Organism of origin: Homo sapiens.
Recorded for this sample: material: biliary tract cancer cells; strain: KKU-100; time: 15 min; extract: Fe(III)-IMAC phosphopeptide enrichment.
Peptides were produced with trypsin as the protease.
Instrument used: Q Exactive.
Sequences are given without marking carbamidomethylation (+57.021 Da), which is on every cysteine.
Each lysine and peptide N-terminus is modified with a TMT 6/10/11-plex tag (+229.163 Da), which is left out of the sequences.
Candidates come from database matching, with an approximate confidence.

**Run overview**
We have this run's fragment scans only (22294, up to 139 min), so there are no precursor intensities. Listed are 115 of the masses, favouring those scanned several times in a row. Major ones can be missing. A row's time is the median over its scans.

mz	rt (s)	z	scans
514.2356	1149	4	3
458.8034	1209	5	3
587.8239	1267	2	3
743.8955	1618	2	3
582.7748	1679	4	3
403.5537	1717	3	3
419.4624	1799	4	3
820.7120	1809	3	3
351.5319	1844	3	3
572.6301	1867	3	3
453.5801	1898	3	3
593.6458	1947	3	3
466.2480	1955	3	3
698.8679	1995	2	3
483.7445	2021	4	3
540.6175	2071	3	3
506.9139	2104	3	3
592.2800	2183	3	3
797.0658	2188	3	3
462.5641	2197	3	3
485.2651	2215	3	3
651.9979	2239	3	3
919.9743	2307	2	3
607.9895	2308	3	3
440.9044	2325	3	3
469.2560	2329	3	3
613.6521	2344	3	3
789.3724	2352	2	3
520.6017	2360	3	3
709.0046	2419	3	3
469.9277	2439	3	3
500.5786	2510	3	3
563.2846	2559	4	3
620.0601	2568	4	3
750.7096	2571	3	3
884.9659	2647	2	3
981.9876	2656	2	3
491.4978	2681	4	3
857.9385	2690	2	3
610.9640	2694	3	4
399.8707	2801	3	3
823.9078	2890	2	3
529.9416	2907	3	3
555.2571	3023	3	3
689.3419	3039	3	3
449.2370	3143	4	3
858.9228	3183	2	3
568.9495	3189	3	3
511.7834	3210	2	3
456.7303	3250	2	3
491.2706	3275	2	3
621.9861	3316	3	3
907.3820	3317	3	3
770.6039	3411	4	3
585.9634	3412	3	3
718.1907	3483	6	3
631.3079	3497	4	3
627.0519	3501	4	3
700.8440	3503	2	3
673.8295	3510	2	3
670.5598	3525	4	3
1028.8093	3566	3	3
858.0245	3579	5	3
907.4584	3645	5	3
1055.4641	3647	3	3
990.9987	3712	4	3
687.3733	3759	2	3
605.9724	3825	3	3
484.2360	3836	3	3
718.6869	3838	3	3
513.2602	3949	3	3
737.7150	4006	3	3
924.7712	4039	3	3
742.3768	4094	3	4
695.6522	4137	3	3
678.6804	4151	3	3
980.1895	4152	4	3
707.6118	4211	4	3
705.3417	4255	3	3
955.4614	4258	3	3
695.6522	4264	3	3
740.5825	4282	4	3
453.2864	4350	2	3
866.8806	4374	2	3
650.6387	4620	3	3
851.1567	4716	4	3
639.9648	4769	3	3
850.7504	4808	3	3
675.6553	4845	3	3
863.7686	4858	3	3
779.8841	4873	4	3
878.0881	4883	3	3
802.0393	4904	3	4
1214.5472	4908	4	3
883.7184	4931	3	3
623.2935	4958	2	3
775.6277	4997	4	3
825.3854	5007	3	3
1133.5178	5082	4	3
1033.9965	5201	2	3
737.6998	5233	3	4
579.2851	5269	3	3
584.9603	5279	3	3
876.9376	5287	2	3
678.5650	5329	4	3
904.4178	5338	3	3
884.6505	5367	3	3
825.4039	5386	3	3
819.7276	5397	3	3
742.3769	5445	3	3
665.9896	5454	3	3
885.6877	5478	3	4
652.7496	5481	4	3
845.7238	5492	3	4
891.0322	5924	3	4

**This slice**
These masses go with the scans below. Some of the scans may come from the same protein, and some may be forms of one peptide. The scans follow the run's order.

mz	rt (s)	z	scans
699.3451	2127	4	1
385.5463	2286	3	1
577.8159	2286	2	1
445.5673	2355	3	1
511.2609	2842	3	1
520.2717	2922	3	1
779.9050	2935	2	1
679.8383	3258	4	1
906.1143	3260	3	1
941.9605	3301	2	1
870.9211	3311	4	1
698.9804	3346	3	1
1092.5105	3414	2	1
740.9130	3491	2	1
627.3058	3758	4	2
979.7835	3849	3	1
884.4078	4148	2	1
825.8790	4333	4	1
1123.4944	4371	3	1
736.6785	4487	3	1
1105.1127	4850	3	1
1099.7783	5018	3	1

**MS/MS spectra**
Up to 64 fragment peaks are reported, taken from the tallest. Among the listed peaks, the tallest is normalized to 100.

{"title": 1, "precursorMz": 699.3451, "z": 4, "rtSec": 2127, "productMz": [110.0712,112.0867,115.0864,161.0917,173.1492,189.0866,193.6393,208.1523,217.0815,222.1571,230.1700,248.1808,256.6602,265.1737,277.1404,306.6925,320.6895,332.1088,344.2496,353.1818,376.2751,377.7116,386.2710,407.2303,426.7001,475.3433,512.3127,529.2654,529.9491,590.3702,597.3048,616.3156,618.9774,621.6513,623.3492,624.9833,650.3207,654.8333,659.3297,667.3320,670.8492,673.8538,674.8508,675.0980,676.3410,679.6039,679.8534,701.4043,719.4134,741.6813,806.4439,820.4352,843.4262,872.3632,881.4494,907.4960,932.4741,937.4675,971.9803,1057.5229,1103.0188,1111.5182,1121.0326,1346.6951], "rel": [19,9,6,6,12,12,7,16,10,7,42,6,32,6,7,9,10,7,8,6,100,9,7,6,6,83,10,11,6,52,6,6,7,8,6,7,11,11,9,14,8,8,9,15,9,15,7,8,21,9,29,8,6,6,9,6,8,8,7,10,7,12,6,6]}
Peak assignments:
376.2751,y1
475.3433,y2
590.3702,y3
719.4134,y4
806.4439,y5
907.4960,y6
1346.6951,y11
673.8538,y11^2+
820.4352,y13^2+
971.9803,y16^2+
386.2710,b1
193.6393,b1^2+
426.7001,b5^2+
701.4043,y4-H2O
616.3156,y10-H2O^2+
512.3127,b3-H3PO4
256.6602,b3-H3PO4^2+
320.6895,b4-H3PO4^2+
377.7116,b5-H3PO4^2+
1057.5229,b8-H3PO4
529.2654,b8-H3PO4^2+
1111.5182,b19-H3PO4^2+
674.8508,parent-H3PO4^4+
161.0917,ST-CO internal
189.0866,ST internal
217.0815,SE internal
332.1088,SED internal
353.1818,PPAS internal
110.0712,imm H
112.0867,imm R-NH3
230.1700,tag ion
675.0980,parent-H3PO4^4+ 13C
Candidates:
* RGS[+79.9663]QNSSEHRPPASSTSEDVK, 99%
Source protein: Zinc finger protein 609 (ZNF609, O15014)

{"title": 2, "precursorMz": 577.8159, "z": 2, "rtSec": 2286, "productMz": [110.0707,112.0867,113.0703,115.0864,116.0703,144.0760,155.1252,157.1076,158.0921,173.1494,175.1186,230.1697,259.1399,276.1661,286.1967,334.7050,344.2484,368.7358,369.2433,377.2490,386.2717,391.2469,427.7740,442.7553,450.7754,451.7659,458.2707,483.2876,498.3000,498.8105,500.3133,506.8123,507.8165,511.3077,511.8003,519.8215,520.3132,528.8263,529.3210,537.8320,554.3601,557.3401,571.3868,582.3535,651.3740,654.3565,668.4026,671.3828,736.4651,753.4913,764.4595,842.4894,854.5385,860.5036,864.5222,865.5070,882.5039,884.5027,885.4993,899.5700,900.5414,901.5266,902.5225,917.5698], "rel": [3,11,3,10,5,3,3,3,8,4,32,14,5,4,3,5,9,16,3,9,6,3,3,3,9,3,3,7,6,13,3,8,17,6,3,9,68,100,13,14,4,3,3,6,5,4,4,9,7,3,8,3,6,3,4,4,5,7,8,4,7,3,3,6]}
Peak assignments:
175.1186,y1
276.1661,y2
386.2717,b1
500.3133,b2
157.1076,y1-H2O
158.0921,y1-NH3
259.1399,y2-NH3
458.2707,y4-H3PO4
557.3401,y5-H3PO4
671.3828,y6-H3PO4
483.2876,b2-NH3
582.3535,b3-NH3
668.4026,b4-H3PO4
334.7050,b4-H3PO4^2+
391.2469,b5-H3PO4^2+
571.3868,a3
528.8263,parent-H3PO4^2+
112.0867,imm R-NH3
230.1697,tag ion
Candidates:
* RNVS[+79.9663]LTR, 98%
Source protein: DENN domain-containing protein 4C (DENND4C, Q5VZ89)

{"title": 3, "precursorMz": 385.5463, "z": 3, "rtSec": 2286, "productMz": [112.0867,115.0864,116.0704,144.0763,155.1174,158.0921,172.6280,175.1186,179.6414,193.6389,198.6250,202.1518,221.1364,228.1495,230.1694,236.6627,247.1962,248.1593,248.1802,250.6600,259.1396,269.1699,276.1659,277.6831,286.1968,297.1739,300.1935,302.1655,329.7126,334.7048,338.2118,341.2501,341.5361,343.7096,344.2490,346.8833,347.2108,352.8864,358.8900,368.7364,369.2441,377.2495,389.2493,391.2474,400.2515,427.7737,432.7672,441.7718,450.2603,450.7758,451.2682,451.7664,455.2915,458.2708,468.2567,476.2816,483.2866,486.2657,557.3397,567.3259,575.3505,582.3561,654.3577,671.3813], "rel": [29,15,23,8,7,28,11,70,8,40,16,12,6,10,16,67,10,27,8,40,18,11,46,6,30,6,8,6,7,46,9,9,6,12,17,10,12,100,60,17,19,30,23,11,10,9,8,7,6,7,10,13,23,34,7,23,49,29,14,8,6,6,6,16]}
Peak assignments:
175.1186,y1
276.1659,y2
389.2493,y3
193.6389,b1^2+
250.6600,b2^2+
300.1935,b3^2+
158.0921,y1-NH3
259.1396,y2-NH3
458.2708,y4-H3PO4
557.3397,y5-H3PO4
671.3813,y6-H3PO4
483.2866,b2-NH3
582.3561,b3-NH3
334.7048,b4-H3PO4^2+
391.2474,b5-H3PO4^2+
441.7718,b6-H3PO4^2+
352.8864,parent-H3PO4^3+
112.0867,imm R-NH3
230.1694,tag ion
Candidates:
* RNVS[+79.9663]LTR, 99%
Source protein: DENN domain-containing protein 4C (DENND4C, Q5VZ89)

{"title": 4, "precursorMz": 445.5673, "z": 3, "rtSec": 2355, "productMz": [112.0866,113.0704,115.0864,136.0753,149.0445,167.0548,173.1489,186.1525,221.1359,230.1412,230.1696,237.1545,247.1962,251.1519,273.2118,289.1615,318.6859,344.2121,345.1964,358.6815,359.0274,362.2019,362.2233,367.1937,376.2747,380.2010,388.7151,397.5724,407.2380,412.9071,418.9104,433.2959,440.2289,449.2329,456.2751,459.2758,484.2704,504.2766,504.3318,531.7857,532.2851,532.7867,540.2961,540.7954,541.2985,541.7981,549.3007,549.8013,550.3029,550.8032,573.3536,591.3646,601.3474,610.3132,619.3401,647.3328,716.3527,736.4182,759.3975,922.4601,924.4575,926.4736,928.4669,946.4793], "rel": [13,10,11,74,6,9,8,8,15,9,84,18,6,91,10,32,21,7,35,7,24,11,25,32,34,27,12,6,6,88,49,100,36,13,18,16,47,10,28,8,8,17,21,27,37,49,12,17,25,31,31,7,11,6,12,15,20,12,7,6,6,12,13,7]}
Peak assignments:
376.2747,y1
433.2959,y2
504.3318,y3
345.1964,b1
251.1519,b2^2+
573.3536,y4-H3PO4
736.4182,y5-H3PO4
484.2704,b2-NH3
647.3328,b3-NH3
367.1937,b4-H3PO4^2+
412.9071,parent-H3PO4^3+
112.0866,imm R-NH3
136.0753,imm Y
230.1696,tag ion
Candidates:
* DRYS[+79.9663]AGK, 98%
Source protein: Probable ATP-dependent RNA helicase DDX5 (DDX5, P17844)

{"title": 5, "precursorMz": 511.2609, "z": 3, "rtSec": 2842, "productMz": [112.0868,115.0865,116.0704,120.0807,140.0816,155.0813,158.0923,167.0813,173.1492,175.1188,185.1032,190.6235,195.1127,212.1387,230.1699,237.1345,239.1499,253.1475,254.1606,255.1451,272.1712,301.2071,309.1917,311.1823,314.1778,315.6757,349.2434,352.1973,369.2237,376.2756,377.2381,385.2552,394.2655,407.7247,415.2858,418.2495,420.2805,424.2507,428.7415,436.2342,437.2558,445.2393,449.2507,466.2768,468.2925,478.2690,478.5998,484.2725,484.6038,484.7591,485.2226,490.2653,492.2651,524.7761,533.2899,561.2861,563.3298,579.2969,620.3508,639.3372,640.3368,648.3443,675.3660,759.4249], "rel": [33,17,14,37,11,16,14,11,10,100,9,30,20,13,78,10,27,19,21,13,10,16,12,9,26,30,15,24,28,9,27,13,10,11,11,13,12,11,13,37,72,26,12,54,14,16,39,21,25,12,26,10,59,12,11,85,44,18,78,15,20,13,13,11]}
Peak assignments:
175.1188,y1
272.1712,y2
369.2237,y3
466.2768,y4
563.3298,y5
620.3508,y6
437.2558,y8^2+
377.2381,b1
492.2651,b2
485.2226,b6^2+
158.0923,y1-NH3
254.1606,y2-H2O
255.1451,y2-NH3
352.1973,y3-NH3
449.2507,y4-NH3
759.4249,y7-NH3
428.7415,y8-NH3^2+
561.2861,b3-H3PO4
407.7247,b5-H3PO4^2+
436.2342,b6-H3PO4^2+
484.7591,b7-H3PO4^2+
533.2899,b8-H3PO4^2+
349.2434,a1
478.5998,parent-H3PO4^3+
155.0813,GP internal
195.1127,PP internal
311.1823,PRG internal
112.0868,imm R-NH3
120.0807,imm F
230.1699,tag ion
Candidates:
* FDS[+79.9663]PRGPPPPR, 99%
Source protein: Sentrin-specific protease 3 (SENP3, Q9H4L4)

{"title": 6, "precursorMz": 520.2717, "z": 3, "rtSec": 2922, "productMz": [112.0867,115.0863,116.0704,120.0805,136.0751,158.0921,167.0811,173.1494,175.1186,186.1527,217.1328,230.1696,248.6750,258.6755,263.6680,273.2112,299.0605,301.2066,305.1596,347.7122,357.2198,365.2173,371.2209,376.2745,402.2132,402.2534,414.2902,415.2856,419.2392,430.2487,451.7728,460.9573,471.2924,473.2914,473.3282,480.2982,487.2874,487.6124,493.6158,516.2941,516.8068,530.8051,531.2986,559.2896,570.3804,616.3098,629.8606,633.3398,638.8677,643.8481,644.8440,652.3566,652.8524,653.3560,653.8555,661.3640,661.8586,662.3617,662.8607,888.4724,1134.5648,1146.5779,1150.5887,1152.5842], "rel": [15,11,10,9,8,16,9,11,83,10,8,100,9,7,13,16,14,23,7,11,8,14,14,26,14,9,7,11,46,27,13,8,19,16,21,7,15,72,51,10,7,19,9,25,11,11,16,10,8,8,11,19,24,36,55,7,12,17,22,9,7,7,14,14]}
Peak assignments:
175.1186,y1
419.2392,y3
301.2066,b1
430.2487,b2
559.2896,b3
616.3098,b4
487.2874,b5^2+
158.0921,y1-NH3
305.1596,y2-NH3
402.2132,y3-NH3
451.7728,y6-H3PO4^2+
516.2941,y7-H3PO4^2+
273.2112,a1
402.2534,a2
531.2986,a3
487.6124,parent-H3PO4^3+
112.0867,imm R-NH3
120.0805,imm F
230.1696,tag ion
Candidates:
* AEEGKS[+79.9663]PFR, 99%
Source protein: Zinc finger protein 609 (ZNF609, O15014)

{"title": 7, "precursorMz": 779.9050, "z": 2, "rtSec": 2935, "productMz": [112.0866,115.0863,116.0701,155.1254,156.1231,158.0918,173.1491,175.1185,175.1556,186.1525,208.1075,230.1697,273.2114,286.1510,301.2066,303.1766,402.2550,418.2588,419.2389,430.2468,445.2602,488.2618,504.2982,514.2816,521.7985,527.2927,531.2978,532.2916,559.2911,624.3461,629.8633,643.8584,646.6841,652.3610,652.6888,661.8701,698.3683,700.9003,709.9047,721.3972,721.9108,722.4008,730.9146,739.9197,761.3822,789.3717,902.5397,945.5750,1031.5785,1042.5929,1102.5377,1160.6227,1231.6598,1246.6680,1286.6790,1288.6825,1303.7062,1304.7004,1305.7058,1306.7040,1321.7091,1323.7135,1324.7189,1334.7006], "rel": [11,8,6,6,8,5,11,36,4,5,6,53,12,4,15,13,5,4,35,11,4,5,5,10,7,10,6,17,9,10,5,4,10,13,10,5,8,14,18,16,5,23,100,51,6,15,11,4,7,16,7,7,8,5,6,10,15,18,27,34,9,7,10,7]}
Same neutral mass as scan 6, at another charge and at about the same time. Shared peaks include that scan's b1, b2, b3, y1 and y3.
Peak assignments:
175.1185,y1
419.2389,y3
301.2066,b1
430.2468,b2
559.2911,b3
158.0918,y1-NH3
488.2618,y4-H3PO4
902.5397,y6-H3PO4
1031.5785,y7-H3PO4
1160.6227,y8-H3PO4
1042.5929,b6-H3PO4
521.7985,b6-H3PO4^2+
643.8584,b8-H3PO4^2+
273.2114,a1
402.2550,a2
531.2978,a3
730.9146,parent-H3PO4^2+
112.0866,imm R-NH3
230.1697,tag ion
Candidates:
* AEEGKS[+79.9663]PFR, 99%
Source protein: Zinc finger protein 609 (ZNF609, O15014)

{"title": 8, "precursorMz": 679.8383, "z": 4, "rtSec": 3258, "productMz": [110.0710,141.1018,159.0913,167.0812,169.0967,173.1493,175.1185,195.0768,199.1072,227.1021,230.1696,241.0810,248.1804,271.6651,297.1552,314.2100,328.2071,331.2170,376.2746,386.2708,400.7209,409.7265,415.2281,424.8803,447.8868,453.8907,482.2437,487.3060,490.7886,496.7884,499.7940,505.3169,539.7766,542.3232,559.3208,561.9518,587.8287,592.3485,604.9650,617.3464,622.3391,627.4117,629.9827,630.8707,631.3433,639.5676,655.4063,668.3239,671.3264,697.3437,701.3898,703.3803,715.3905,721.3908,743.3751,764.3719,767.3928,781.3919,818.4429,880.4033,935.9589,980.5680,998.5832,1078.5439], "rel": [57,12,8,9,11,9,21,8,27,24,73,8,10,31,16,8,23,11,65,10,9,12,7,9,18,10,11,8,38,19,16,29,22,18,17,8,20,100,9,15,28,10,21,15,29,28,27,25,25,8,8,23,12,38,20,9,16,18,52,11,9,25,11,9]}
Peak assignments:
376.2746,y1
505.3169,y2
592.3485,y3
721.3908,y4
818.4429,y5
409.7265,y5^2+
386.2708,b1
1078.5439,b7
539.7766,b7^2+
424.8803,b9^3+
453.8907,b10^3+
764.3719,b12^2+
487.3060,y2-H2O
703.3803,y4-H2O
400.7209,y5-H2O^2+
542.3232,b3-H3PO4
271.6651,b3-H3PO4^2+
655.4063,b4-H3PO4
328.2071,b4-H3PO4^2+
980.5680,b7-H3PO4
490.7886,b7-H3PO4^2+
559.3208,b8-H3PO4^2+
587.8287,b9-H3PO4^2+
631.3433,b10-H3PO4^2+
671.3264,b10-H2O^2+
715.3905,b12-H3PO4^2+
141.1018,PA-CO internal
169.0967,PA internal
199.1072,PE-CO internal
227.1021,PE internal
297.1552,PAQ internal
110.0710,imm H
230.1696,tag ion
Candidates:
* RSS[+79.9663]LPLDHGSPAQENPESEK, 70%
* RS[+79.9663]SLPLDHGSPAQENPESEK, 30%
The fragments leave the site open.
Source protein: DENN domain-containing protein 4C (DENND4C, Q5VZ89)

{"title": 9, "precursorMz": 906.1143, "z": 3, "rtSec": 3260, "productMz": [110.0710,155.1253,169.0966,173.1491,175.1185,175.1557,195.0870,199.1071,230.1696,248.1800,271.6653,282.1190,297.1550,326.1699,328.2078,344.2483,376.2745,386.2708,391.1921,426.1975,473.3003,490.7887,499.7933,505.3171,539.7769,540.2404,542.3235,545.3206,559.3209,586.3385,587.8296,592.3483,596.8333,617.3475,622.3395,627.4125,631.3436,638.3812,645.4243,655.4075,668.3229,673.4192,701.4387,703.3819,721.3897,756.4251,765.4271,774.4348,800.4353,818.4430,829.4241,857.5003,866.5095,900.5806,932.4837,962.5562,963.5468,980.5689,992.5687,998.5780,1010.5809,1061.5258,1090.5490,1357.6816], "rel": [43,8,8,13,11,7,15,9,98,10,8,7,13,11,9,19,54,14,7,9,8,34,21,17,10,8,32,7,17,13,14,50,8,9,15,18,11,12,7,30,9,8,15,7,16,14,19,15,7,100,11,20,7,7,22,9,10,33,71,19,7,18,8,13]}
Peak assignments:
376.2745,y1
505.3171,y2
592.3483,y3
721.3897,y4
818.4430,y5
932.4837,y6
1061.5258,y7
1357.6816,y10
386.2708,b1
473.3003,b2
539.7769,b7^2+
703.3819,y4-H2O
800.4353,y5-H2O
542.3235,b3-H3PO4
271.6653,b3-H3PO4^2+
655.4075,b4-H3PO4
328.2078,b4-H3PO4^2+
980.5689,b7-H3PO4
490.7887,b7-H3PO4^2+
559.3209,b8-H3PO4^2+
587.8296,b9-H3PO4^2+
631.3436,b10-H3PO4^2+
169.0966,PA internal
195.0870,HG internal
282.1190,HGS internal
297.1550,PAQ internal
326.1699,PLD internal
426.1975,PAQE internal
540.2404,PAQEN internal
110.0710,imm H
230.1696,tag ion
Candidates:
* RSS[+79.9663]LPLDHGSPAQENPESEK, 90%
* RS[+79.9663]SLPLDHGSPAQENPESEK, 5%
The fragments leave the site open.
Source protein: DENN domain-containing protein 4C (DENND4C, Q5VZ89)

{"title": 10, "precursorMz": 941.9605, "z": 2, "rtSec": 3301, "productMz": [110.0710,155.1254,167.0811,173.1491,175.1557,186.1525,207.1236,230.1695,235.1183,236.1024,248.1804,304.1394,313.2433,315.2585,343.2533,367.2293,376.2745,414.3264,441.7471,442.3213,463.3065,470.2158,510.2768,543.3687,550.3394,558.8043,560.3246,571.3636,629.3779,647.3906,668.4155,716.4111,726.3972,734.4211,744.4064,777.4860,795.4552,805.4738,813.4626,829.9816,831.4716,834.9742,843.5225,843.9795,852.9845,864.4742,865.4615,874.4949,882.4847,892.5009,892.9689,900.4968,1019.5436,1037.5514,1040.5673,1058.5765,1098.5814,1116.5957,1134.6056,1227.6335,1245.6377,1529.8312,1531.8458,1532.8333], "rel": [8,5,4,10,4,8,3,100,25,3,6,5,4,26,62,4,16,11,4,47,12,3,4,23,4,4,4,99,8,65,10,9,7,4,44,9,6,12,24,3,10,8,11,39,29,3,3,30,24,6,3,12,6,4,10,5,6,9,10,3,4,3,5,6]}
Peak assignments:
376.2745,y1
463.3065,y2
550.3394,y3
647.3906,y4
343.2533,b1
442.3213,b2
571.3636,b3
668.4155,b4
805.4738,b5
629.3779,y4-H2O
716.4111,y5-H3PO4
813.4626,y6-H3PO4
874.4949,b6-H3PO4
315.2585,a1
414.3264,a2
543.3687,a3
892.9689,parent-H3PO4^2+
207.1236,PH-CO internal
235.1183,PH internal
110.0710,imm H
230.1695,tag ion
Candidates:
* LVEPHS[+79.9663]PS[+79.9663]PSSK, 99%
Source protein: Zinc finger protein 609 (ZNF609, O15014)

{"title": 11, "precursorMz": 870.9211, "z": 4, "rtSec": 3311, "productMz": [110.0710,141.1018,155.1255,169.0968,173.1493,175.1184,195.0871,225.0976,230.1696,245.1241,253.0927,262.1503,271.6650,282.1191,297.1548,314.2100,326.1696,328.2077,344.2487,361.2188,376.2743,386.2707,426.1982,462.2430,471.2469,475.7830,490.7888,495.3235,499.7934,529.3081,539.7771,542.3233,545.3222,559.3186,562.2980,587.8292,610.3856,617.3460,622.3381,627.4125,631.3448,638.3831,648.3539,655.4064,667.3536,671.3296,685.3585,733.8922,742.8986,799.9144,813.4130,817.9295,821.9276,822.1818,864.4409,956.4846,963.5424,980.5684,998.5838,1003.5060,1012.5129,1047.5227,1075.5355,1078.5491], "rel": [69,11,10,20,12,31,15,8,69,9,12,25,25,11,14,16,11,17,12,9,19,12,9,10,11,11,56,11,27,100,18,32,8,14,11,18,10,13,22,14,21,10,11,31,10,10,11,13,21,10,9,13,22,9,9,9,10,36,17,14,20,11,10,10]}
Peak assignments:
175.1184,y1
262.1503,y2
361.2188,y3
529.3081,y5
386.2707,b1
1078.5491,b7
539.7771,b7^2+
245.1241,y2-NH3
685.3585,y7-H3PO4
742.8986,y12-H3PO4^2+
799.9144,y13-H3PO4^2+
864.4409,y14-H3PO4^2+
1012.5129,y17-H3PO4^2+
542.3233,b3-H3PO4
271.6650,b3-H3PO4^2+
655.4064,b4-H3PO4
328.2077,b4-H3PO4^2+
980.5684,b7-H3PO4
490.7888,b7-H3PO4^2+
559.3186,b8-H3PO4^2+
587.8292,b9-H3PO4^2+
631.3448,b10-H3PO4^2+
671.3296,b10-H2O^2+
141.1018,PA-CO internal
169.0968,PA internal
195.0871,HG internal
225.0976,DH-CO internal
253.0927,DH internal
282.1191,HGS internal
297.1548,PAQ internal
326.1696,PLD internal
426.1982,PAQE internal
110.0710,imm H
230.1696,tag ion
Candidates:
* RSS[+79.9663]LPLDHGSPAQENPESEKSS[+79.9663]PAVSR, 60%
* RS[+79.9663]SLPLDHGSPAQENPESEKSS[+79.9663]PAVSR, 20%
* RSS[+79.9663]LPLDHGSPAQENPESEKS[+79.9663]SPAVSR, 10%
The fragments leave the site open.
Source protein: DENN domain-containing protein 4C (DENND4C, Q5VZ89)

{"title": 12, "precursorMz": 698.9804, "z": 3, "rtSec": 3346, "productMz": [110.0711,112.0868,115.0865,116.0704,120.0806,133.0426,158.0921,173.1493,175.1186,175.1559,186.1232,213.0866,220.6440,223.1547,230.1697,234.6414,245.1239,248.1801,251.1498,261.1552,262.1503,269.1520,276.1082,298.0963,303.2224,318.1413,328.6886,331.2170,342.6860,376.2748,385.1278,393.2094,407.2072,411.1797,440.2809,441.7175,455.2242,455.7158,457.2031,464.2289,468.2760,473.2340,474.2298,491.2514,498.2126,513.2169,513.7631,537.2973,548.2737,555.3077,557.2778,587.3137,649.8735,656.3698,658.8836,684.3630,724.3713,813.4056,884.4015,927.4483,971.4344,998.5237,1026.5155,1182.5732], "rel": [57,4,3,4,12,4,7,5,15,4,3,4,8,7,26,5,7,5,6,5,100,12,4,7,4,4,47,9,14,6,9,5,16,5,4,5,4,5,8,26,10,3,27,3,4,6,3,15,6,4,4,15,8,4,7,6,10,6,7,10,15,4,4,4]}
Peak assignments:
175.1186,y1
262.1503,y2
474.2298,y4
587.3137,y5
724.3713,y6
884.4015,y7
971.4344,y8
331.2170,b1
468.2760,b2
234.6414,b2^2+
318.1413,b3^2+
513.2169,b6^2+
158.0921,y1-NH3
245.1239,y2-NH3
457.2031,y4-NH3
537.2973,b3-H3PO4
269.1520,b3-H3PO4^2+
684.3630,b4-H3PO4
342.6860,b4-H3PO4^2+
813.4056,b5-H3PO4
407.2072,b5-H3PO4^2+
927.4483,b6-H3PO4
464.2289,b6-H3PO4^2+
1026.5155,b7-H3PO4
513.7631,b7-H3PO4^2+
557.2778,b8-H3PO4^2+
303.2224,a1
440.2809,a2
213.0866,PD internal
223.1547,HL-CO internal
251.1498,HL internal
298.0963,CH internal
385.1278,SCH internal
411.1797,CHL internal
498.2126,SCHL internal
110.0711,imm H
112.0868,imm R-NH3
120.0806,imm F
133.0426,imm C(cam)
230.1697,tag ion
Candidates:
* THS[+79.9663]FENVSCHLPDSR, 99%
Source protein: DENN domain-containing protein 4C (DENND4C, Q5VZ89)

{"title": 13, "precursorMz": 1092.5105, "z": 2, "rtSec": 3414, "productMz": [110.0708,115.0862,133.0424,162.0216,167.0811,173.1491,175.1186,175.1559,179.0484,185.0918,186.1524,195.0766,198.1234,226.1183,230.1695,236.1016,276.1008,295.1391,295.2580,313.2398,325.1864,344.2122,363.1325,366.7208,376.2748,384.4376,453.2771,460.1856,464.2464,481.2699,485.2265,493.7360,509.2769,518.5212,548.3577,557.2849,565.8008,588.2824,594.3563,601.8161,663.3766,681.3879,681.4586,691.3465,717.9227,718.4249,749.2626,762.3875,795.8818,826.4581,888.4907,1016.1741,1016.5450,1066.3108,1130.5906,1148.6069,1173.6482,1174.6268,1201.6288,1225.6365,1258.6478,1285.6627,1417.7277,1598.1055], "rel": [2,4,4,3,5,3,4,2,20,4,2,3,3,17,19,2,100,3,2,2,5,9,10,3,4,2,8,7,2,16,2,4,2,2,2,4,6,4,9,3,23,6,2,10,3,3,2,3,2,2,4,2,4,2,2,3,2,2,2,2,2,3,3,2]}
Peak assignments:
179.0484,y1
276.1008,y2
363.1325,y3
460.1856,y4
344.2122,b1
481.2699,b2
594.3563,b3
464.2464,b2-NH3
663.3766,b4-H3PO4
888.4907,b6-H3PO4
1016.5450,b7-H3PO4
1130.5906,b9-H3PO4
565.8008,b9-H3PO4^2+
1201.6288,b10-H3PO4
453.2771,a2
167.0811,PS-H2O internal
185.0918,PS internal
198.1234,PQ-CO internal
226.1183,PQ internal
325.1864,PQV internal
110.0708,imm H
133.0424,imm C(cam)
230.1695,tag ion
Candidates:
* NHLS[+79.9663]PQQGGATPQVPSPC, 80%
* NHLSPQQGGAT[+79.9663]PQVPSPC, 20%
The fragments leave the site open.
Source protein: Sentrin-specific protease 3 (SENP3, Q9H4L4)

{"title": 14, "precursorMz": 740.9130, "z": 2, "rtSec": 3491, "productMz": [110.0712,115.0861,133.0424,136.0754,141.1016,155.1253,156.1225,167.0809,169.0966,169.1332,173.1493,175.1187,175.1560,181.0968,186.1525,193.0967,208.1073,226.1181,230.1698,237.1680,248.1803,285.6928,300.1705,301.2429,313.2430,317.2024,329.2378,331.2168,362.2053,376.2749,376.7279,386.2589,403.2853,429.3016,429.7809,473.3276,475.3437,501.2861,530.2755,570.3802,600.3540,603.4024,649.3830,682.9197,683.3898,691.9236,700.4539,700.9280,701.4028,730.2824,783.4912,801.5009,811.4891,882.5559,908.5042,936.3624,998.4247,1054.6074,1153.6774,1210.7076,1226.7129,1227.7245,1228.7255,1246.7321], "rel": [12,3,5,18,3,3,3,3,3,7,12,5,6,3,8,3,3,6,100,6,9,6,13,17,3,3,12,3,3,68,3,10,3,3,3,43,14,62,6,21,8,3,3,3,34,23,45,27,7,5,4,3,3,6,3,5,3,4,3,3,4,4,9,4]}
Peak assignments:
376.2749,y1
475.3437,y2
603.4024,y3
700.4539,y4
329.2378,b1
386.2589,b2
501.2861,b3
600.3540,b4
783.4912,y5-H3PO4
882.5559,y6-H3PO4
1054.6074,y8-H3PO4
683.3898,b5-H3PO4
908.5042,b7-H3PO4
301.2429,a1
691.9236,parent-H3PO4^2+
226.1181,PQ internal
230.1698,tag ion
Candidates:
* VGDVT[+79.9663]PQVK, 99%
Source protein: Treacle protein (TCOF1, Q13428)

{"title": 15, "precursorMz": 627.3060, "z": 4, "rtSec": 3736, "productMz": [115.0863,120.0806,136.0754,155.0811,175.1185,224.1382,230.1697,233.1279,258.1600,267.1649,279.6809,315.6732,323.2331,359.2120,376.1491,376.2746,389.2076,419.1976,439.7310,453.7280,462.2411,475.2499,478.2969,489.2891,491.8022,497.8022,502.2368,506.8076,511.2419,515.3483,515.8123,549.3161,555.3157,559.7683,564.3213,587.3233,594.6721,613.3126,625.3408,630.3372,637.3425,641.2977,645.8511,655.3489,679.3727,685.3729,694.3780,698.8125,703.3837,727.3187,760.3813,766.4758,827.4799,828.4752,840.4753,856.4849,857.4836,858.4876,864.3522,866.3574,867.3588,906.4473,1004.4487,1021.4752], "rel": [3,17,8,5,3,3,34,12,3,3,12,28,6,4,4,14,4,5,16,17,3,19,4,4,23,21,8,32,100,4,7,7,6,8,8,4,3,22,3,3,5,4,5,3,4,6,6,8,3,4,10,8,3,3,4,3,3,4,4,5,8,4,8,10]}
Peak assignments:
376.2746,y1
323.2331,y3^2+
613.3126,y9^2+
359.2120,b1
258.1600,b2^2+
630.3372,b3
315.6732,b3^2+
389.2076,b4^2+
906.4473,b5
453.7280,b5^2+
1021.4752,b6
511.2419,b6^2+
559.7683,b7^2+
641.2977,b8^2+
698.8125,b9^2+
727.3187,b10^2+
515.3483,y2-NH3
478.2969,y7-H3PO4^2+
506.8076,y8-H3PO4^2+
564.3213,y9-H3PO4^2+
645.8511,y10-H3PO4^2+
694.3780,y11-H3PO4^2+
760.3813,b4-NH3
1004.4487,b6-NH3
502.2368,b6-H2O^2+
155.0811,GP internal
376.1491,DPY internal
120.0806,imm F
136.0754,imm Y
230.1697,tag ion
Candidates:
* ERDFEDPYN[+0.9840]GPGS[+79.9663]SLRK, 90%
Source protein: SH2 domain-containing adapter protein B (SHB, Q15464)

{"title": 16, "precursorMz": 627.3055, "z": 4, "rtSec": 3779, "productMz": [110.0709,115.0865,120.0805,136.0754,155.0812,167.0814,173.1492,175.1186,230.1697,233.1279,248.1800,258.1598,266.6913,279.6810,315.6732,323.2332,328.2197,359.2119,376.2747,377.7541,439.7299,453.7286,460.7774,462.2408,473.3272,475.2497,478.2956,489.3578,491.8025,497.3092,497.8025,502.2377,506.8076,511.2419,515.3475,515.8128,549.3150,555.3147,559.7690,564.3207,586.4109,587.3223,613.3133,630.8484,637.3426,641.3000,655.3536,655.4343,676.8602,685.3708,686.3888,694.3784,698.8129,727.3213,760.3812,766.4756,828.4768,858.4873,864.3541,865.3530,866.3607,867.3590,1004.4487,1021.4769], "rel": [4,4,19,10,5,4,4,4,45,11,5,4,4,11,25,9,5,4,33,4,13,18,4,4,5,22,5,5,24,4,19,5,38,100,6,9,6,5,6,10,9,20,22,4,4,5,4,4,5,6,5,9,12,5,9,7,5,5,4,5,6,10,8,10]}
Same precursor as scan 15. Shared peaks include that scan's b6^2+, b7^2+, b8^2+, b9^2+, b10^2+, y1, y3^2+ and y9^2+.
Peak assignments:
376.2747,y1
266.6913,y2^2+
323.2332,y3^2+
613.3133,y9^2+
359.2119,b1
258.1598,b2^2+
315.6732,b3^2+
453.7286,b5^2+
1021.4769,b6
511.2419,b6^2+
559.7690,b7^2+
641.3000,b8^2+
698.8129,b9^2+
727.3213,b10^2+
515.3475,y2-NH3
478.2956,y7-H3PO4^2+
506.8076,y8-H3PO4^2+
564.3207,y9-H3PO4^2+
694.3784,y11-H3PO4^2+
760.3812,b4-NH3
1004.4487,b6-NH3
502.2377,b6-H2O^2+
155.0812,GP internal
120.0805,imm F
136.0754,imm Y
230.1697,tag ion
Candidates:
* ERDFEDPYN[+0.9840]GPGS[+79.9663]SLRK, 90%
Source protein: SH2 domain-containing adapter protein B (SHB, Q15464)

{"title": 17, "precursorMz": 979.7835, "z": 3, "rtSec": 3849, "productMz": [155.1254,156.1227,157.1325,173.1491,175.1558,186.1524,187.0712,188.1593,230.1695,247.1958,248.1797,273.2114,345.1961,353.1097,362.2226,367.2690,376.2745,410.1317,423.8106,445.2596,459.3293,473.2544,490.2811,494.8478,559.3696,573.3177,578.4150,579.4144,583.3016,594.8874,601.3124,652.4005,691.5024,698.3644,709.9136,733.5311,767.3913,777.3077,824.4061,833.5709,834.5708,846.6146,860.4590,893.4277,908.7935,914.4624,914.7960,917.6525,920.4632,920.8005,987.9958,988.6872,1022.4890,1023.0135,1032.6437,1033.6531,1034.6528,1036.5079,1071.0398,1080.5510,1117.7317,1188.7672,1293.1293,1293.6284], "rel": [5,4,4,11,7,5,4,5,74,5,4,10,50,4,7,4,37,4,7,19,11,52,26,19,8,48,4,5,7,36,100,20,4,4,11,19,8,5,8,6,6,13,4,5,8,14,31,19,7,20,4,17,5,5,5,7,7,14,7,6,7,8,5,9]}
Peak assignments:
376.2745,y1
733.5311,y2
367.2690,y2^2+
846.6146,y3
423.8106,y3^2+
917.6525,y4
459.3293,y4^2+
988.6872,y5
494.8478,y5^2+
1117.7317,y6
559.3696,y6^2+
1188.7672,y7
594.8874,y7^2+
652.4005,y8^2+
709.9136,y9^2+
860.4590,y12^2+
345.1961,b1
473.2544,b2
601.3124,b3
698.3644,b4
987.9958,y15-H3PO4^2+
583.3016,b3-H2O
767.3913,b5-H3PO4
824.4061,b6-H3PO4
445.2596,a2
573.3177,a3
187.0712,EG internal
230.1695,tag ion
Candidates:
* DQQPS[+79.9663]GS[+79.9663]EGEDDDAEAALKK, 99%
Source protein: THUMP domain-containing protein 1 (THUMPD1, Q9NXG2)

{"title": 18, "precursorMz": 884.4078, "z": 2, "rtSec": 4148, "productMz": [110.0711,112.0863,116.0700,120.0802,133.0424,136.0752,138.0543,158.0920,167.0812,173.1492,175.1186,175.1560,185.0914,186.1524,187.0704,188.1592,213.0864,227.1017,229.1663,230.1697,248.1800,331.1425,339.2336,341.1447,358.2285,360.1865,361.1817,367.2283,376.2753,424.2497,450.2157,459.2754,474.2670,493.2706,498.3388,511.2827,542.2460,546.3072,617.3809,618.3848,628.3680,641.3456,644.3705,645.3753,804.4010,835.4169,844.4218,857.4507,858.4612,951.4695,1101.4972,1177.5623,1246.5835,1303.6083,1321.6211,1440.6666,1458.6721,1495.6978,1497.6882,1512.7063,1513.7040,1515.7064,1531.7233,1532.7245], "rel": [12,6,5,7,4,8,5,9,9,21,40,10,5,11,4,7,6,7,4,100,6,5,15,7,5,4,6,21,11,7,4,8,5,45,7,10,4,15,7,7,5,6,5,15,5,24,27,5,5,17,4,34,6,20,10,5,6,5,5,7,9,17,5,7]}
Peak assignments:
175.1186,y1
361.1817,y3
474.2670,y4
644.3705,y6
804.4010,y7
951.4695,y8
1177.5623,y10
367.2283,b1
424.2497,b2
158.0920,y1-NH3
1246.5835,y11-H3PO4
1303.6083,y12-H3PO4
493.2706,b3-H3PO4
542.2460,b8-H3PO4^2+
339.2336,a1
835.4169,parent-H3PO4^2+
331.1425,CGI internal
110.0711,imm H
112.0863,imm R-NH3
120.0802,imm F
133.0424,imm C(cam)
230.1697,tag ion
Candidates:
* HGS[+79.9663]PEFCGILGER, 99%
Source protein: SH2 domain-containing adapter protein B (SHB, Q15464)

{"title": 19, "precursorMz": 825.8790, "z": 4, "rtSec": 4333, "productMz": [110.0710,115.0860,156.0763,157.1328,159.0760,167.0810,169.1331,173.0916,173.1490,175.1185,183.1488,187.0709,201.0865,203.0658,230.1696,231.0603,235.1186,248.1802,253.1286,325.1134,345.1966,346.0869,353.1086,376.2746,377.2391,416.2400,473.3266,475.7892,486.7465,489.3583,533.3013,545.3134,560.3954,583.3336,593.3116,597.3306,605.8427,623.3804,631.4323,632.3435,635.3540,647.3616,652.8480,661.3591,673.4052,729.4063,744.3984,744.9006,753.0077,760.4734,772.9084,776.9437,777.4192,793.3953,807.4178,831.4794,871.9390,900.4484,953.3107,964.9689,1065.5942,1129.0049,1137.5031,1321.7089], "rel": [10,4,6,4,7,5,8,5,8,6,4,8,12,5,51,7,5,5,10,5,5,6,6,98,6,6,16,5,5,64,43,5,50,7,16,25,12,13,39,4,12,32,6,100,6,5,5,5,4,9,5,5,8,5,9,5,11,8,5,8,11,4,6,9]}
Peak assignments:
376.2746,y1
489.3583,y2
560.3954,y3
631.4323,y4
760.4734,y5
377.2391,b1
593.3116,b3
475.7892,b4^2+
1065.5942,b5
533.3013,b5^2+
597.3306,b6^2+
1321.7089,b7
661.3591,b7^2+
652.8480,b7-NH3^2+
744.3984,b9-H3PO4^2+
772.9084,b10-H3PO4^2+
159.0760,EG-CO internal
173.0916,AE-CO internal
187.0709,EG internal
201.0865,AE internal
203.0658,DD-CO internal
231.0603,DD internal
346.0869,DDD internal
729.4063,KDQQ internal
230.1696,tag ion
744.9006,b9-H3PO4^2+ 13C
Candidates:
* FTDKDQQPS[+79.9663]GS[+79.9663]EGEDDDAEAALK, 99%
Source protein: THUMP domain-containing protein 1 (THUMPD1, Q9NXG2)

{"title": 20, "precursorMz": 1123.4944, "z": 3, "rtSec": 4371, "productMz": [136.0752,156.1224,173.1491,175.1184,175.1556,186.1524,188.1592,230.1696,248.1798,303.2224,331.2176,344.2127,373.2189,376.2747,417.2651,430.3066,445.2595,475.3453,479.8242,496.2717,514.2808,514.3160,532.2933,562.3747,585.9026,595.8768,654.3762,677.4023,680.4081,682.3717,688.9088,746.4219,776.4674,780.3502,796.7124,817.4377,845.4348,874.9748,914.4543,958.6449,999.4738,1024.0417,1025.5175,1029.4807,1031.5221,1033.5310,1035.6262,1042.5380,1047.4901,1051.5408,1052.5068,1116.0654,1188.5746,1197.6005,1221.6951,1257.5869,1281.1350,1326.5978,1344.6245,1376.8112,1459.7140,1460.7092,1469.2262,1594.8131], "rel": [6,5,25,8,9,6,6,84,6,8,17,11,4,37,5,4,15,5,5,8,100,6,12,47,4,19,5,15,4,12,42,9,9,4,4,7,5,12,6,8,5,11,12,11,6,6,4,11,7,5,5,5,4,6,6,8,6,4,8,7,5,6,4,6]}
Peak assignments:
376.2747,y1
475.3453,y2
562.3747,y3
677.4023,y4
776.4674,y5
595.8768,y7^2+
1376.8112,y9
688.9088,y9^2+
746.4219,y10^2+
874.9748,y13^2+
331.2176,b1
445.2595,b2
780.3502,b5
514.2808,b3-H3PO4
682.3717,b5-H3PO4
845.4348,b6-H3PO4
303.2224,a1
417.2651,a2
136.0752,imm Y
230.1696,tag ion
Candidates:
* TNS[+79.9663]PAYS[+79.9663]DIS[+79.9663]DAGEDGEGKVDSVK, 85%
* TNS[+79.9663]PAY[+79.9663]S[+79.9663]DISDAGEDGEGKVDSVK, 5%
The fragments leave the site open.
Source protein: Zinc finger protein 609 (ZNF609, O15014)

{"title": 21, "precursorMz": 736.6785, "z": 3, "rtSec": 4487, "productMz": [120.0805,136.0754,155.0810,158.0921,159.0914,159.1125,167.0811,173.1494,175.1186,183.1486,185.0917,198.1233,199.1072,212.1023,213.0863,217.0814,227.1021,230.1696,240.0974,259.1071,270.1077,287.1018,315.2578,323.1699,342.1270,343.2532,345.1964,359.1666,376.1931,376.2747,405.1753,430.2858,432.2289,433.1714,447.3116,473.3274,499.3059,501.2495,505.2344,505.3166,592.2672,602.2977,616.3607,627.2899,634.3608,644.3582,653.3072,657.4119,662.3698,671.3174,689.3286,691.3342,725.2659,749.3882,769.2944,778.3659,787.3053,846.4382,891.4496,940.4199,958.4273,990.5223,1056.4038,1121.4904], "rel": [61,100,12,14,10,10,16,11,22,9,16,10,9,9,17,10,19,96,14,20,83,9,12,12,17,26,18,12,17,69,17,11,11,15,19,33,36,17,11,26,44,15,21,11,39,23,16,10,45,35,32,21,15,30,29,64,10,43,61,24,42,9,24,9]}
Peak assignments:
376.2747,y1
505.3166,y2
634.3608,y3
749.3882,y4
846.4382,y5
343.2532,b1
430.2858,b2
499.3059,b3-H3PO4
662.3698,b4-H3PO4
315.2578,a1
342.1270,PED internal
120.0805,imm F
136.0754,imm Y
230.1696,tag ion
Candidates:
* ISS[+79.9663]YPEDNFPDEEK, 95%
Source protein: Mitogen-activated protein kinase kinase kinase kinase 5 (MAP4K5, Q9Y4K4)

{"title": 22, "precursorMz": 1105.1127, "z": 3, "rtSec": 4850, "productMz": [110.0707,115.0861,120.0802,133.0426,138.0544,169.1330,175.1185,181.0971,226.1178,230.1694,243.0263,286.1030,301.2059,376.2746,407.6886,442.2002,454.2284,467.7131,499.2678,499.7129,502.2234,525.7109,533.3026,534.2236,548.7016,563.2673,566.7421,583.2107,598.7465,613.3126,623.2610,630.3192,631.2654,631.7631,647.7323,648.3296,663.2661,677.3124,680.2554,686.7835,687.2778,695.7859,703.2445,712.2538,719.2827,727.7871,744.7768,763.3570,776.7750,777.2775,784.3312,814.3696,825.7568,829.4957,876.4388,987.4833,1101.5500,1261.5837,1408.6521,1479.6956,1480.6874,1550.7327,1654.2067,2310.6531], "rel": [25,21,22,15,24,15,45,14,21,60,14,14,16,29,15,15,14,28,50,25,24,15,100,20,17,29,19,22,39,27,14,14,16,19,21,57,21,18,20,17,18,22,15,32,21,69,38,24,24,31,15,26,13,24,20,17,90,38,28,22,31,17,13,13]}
Peak assignments:
175.1185,y1
533.3026,y5
648.3296,y6
763.3570,y7
876.4388,y8
1101.5500,y10
1261.5837,y11
1408.6521,y12
1479.6956,y13
1550.7327,y14
301.2059,b1
563.2673,b3
677.3124,b4
814.3696,b5
407.6886,b5^2+
548.7016,b7^2+
825.7568,b11^2+
630.3192,y6-H2O
499.2678,b3-CH4SO
613.3126,b4-CH4SO
442.2002,b6-H3PO4^2+
499.7129,b7-H3PO4^2+
583.2107,b8-H3PO4^2+
647.7323,b9-H3PO4^2+
712.2538,b10-H3PO4^2+
776.7750,b11-H3PO4^2+
226.1178,PQ internal
454.2284,PQLD internal
110.0707,imm H
120.0802,imm F
133.0426,imm C(cam)
230.1694,tag ion
777.2775,b11-H3PO4^2+ 13C
1480.6874,y13 13C
Candidates:
* AM[+15.9949]DNHS[+79.9663]DS[+79.9663]EEELAAFCPQLDDSTVAR, 99%
Source protein: Reticulophagy regulator 3 (RETREG3, Q86VR2)

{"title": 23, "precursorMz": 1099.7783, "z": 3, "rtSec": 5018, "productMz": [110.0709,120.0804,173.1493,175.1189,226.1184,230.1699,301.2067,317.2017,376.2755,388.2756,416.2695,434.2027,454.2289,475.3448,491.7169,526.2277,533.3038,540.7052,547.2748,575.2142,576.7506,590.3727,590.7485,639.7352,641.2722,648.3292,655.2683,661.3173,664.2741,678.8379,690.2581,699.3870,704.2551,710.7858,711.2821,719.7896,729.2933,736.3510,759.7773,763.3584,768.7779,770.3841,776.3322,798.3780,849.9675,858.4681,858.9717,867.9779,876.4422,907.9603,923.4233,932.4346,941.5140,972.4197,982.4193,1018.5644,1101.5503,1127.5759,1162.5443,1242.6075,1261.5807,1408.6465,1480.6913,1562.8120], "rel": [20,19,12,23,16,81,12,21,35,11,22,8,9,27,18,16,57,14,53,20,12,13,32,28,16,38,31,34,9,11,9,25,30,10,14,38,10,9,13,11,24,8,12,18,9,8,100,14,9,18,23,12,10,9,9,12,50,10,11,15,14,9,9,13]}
Compared with scan 22, this peptide measures about 16.00 Da lighter. Shared peaks include that scan's y1, y5, y6, y7, y8, y10, y11 and y12. Moved by the same mass, divided by the ion's charge: that scan's b3 to 547.2748, b4 to 661.3173, b5 to 798.3780, b7^2+ to 540.7052.
Peak assignments:
175.1189,y1
533.3038,y5
648.3292,y6
763.3584,y7
876.4422,y8
1101.5503,y10
1261.5807,y11
1408.6465,y12
301.2067,b1
547.2748,b3
661.3173,b4
798.3780,b5
540.7052,b7^2+
434.2027,b6-H3PO4^2+
982.4193,b7-H3PO4
491.7169,b7-H3PO4^2+
575.2142,b8-H3PO4^2+
639.7352,b9-H3PO4^2+
704.2551,b10-H3PO4^2+
768.7779,b11-H3PO4^2+
770.3841,a5
454.2289,PQLD internal
110.0709,imm H
120.0804,imm F
230.1699,tag ion
Candidates:
* AMDNHS[+79.9663]DS[+79.9663]EEELAAFCPQLDDSTVAR, 99%
Source protein: Reticulophagy regulator 3 (RETREG3, Q86VR2)

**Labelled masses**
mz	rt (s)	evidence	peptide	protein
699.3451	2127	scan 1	RGS[+79.9663]QNSSEHRPPASSTSEDVK	ZNF609
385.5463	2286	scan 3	RNVS[+79.9663]LTR	DENND4C
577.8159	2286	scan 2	RNVS[+79.9663]LTR	DENND4C
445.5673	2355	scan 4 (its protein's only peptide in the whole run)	DRYS[+79.9663]AGK	DDX5 (rests on one peptide)
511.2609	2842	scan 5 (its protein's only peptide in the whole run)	FDS[+79.9663]PRGPPPPR	SENP3 (rests on one peptide)
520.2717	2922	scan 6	AEEGKS[+79.9663]PFR	ZNF609
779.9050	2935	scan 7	AEEGKS[+79.9663]PFR	ZNF609
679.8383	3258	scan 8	RSS[+79.9663]LPLDHGSPAQENPESEK (site uncertain)	DENND4C
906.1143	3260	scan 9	RSS[+79.9663]LPLDHGSPAQENPESEK (site uncertain)	DENND4C
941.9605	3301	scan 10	LVEPHS[+79.9663]PS[+79.9663]PSSK	ZNF609
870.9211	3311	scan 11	RSS[+79.9663]LPLDHGSPAQENPESEKSS[+79.9663]PAVSR (site uncertain)	DENND4C
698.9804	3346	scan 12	THS[+79.9663]FENVSCHLPDSR	DENND4C
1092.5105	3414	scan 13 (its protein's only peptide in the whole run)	NHLS[+79.9663]PQQGGATPQVPSPC (site uncertain)	SENP3 (rests on one peptide)
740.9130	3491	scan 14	VGDVT[+79.9663]PQVK	TCOF1
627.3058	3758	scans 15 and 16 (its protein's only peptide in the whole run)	ERDFEDPYN[+0.9840]GPGS[+79.9663]SLRK	SHB (rests on one peptide)
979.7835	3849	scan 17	DQQPS[+79.9663]GS[+79.9663]EGEDDDAEAALKK	THUMPD1
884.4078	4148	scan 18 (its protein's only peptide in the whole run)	HGS[+79.9663]PEFCGILGER	SHB (rests on one peptide)
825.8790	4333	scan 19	FTDKDQQPS[+79.9663]GS[+79.9663]EGEDDDAEAALK	THUMPD1
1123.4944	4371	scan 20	TNS[+79.9663]PAYS[+79.9663]DIS[+79.9663]DAGEDGEGKVDSVK (site uncertain)	ZNF609
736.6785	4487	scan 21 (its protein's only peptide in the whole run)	ISS[+79.9663]YPEDNFPDEEK	MAP4K5 (rests on one peptide)
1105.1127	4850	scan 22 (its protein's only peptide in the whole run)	AM[+15.9949]DNHS[+79.9663]DS[+79.9663]EEELAAFCPQLDDSTVAR	RETREG3 (rests on one peptide)
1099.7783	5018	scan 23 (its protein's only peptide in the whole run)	AMDNHS[+79.9663]DS[+79.9663]EEELAAFCPQLDDSTVAR	RETREG3 (rests on one peptide)

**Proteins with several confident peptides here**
- Scans 1, 6, 7, 10 and 20: 4 peptides of Zinc finger protein 609 (ZNF609, O15014). These scans cover residues 411-431, 571-582, 753-761 and 840-863 of its 1411 residues.
- Scans 2, 3, 8, 9, 11 and 12: 4 peptides of DENN domain-containing protein 4C (DENND4C, Q5VZ89). These scans cover residues 1097-1111, 1276-1302 and 1631-1637 of its 1909 residues.
- Scans 5 and 13: 2 peptides of Sentrin-specific protease 3 (SENP3, Q9H4L4). These scans cover residues 166-183 and 186-196 of its 574 residues.
- Scans 15, 16 and 18: 2 peptides of SH2 domain-containing adapter protein B (SHB, Q15464). These scans cover residues 89-105 and 386-398 of its 509 residues.
- Scans 17 and 19: 2 peptides of THUMP domain-containing protein 1 (THUMPD1, Q9NXG2). These scans cover residues 78-101 of its 353 residues.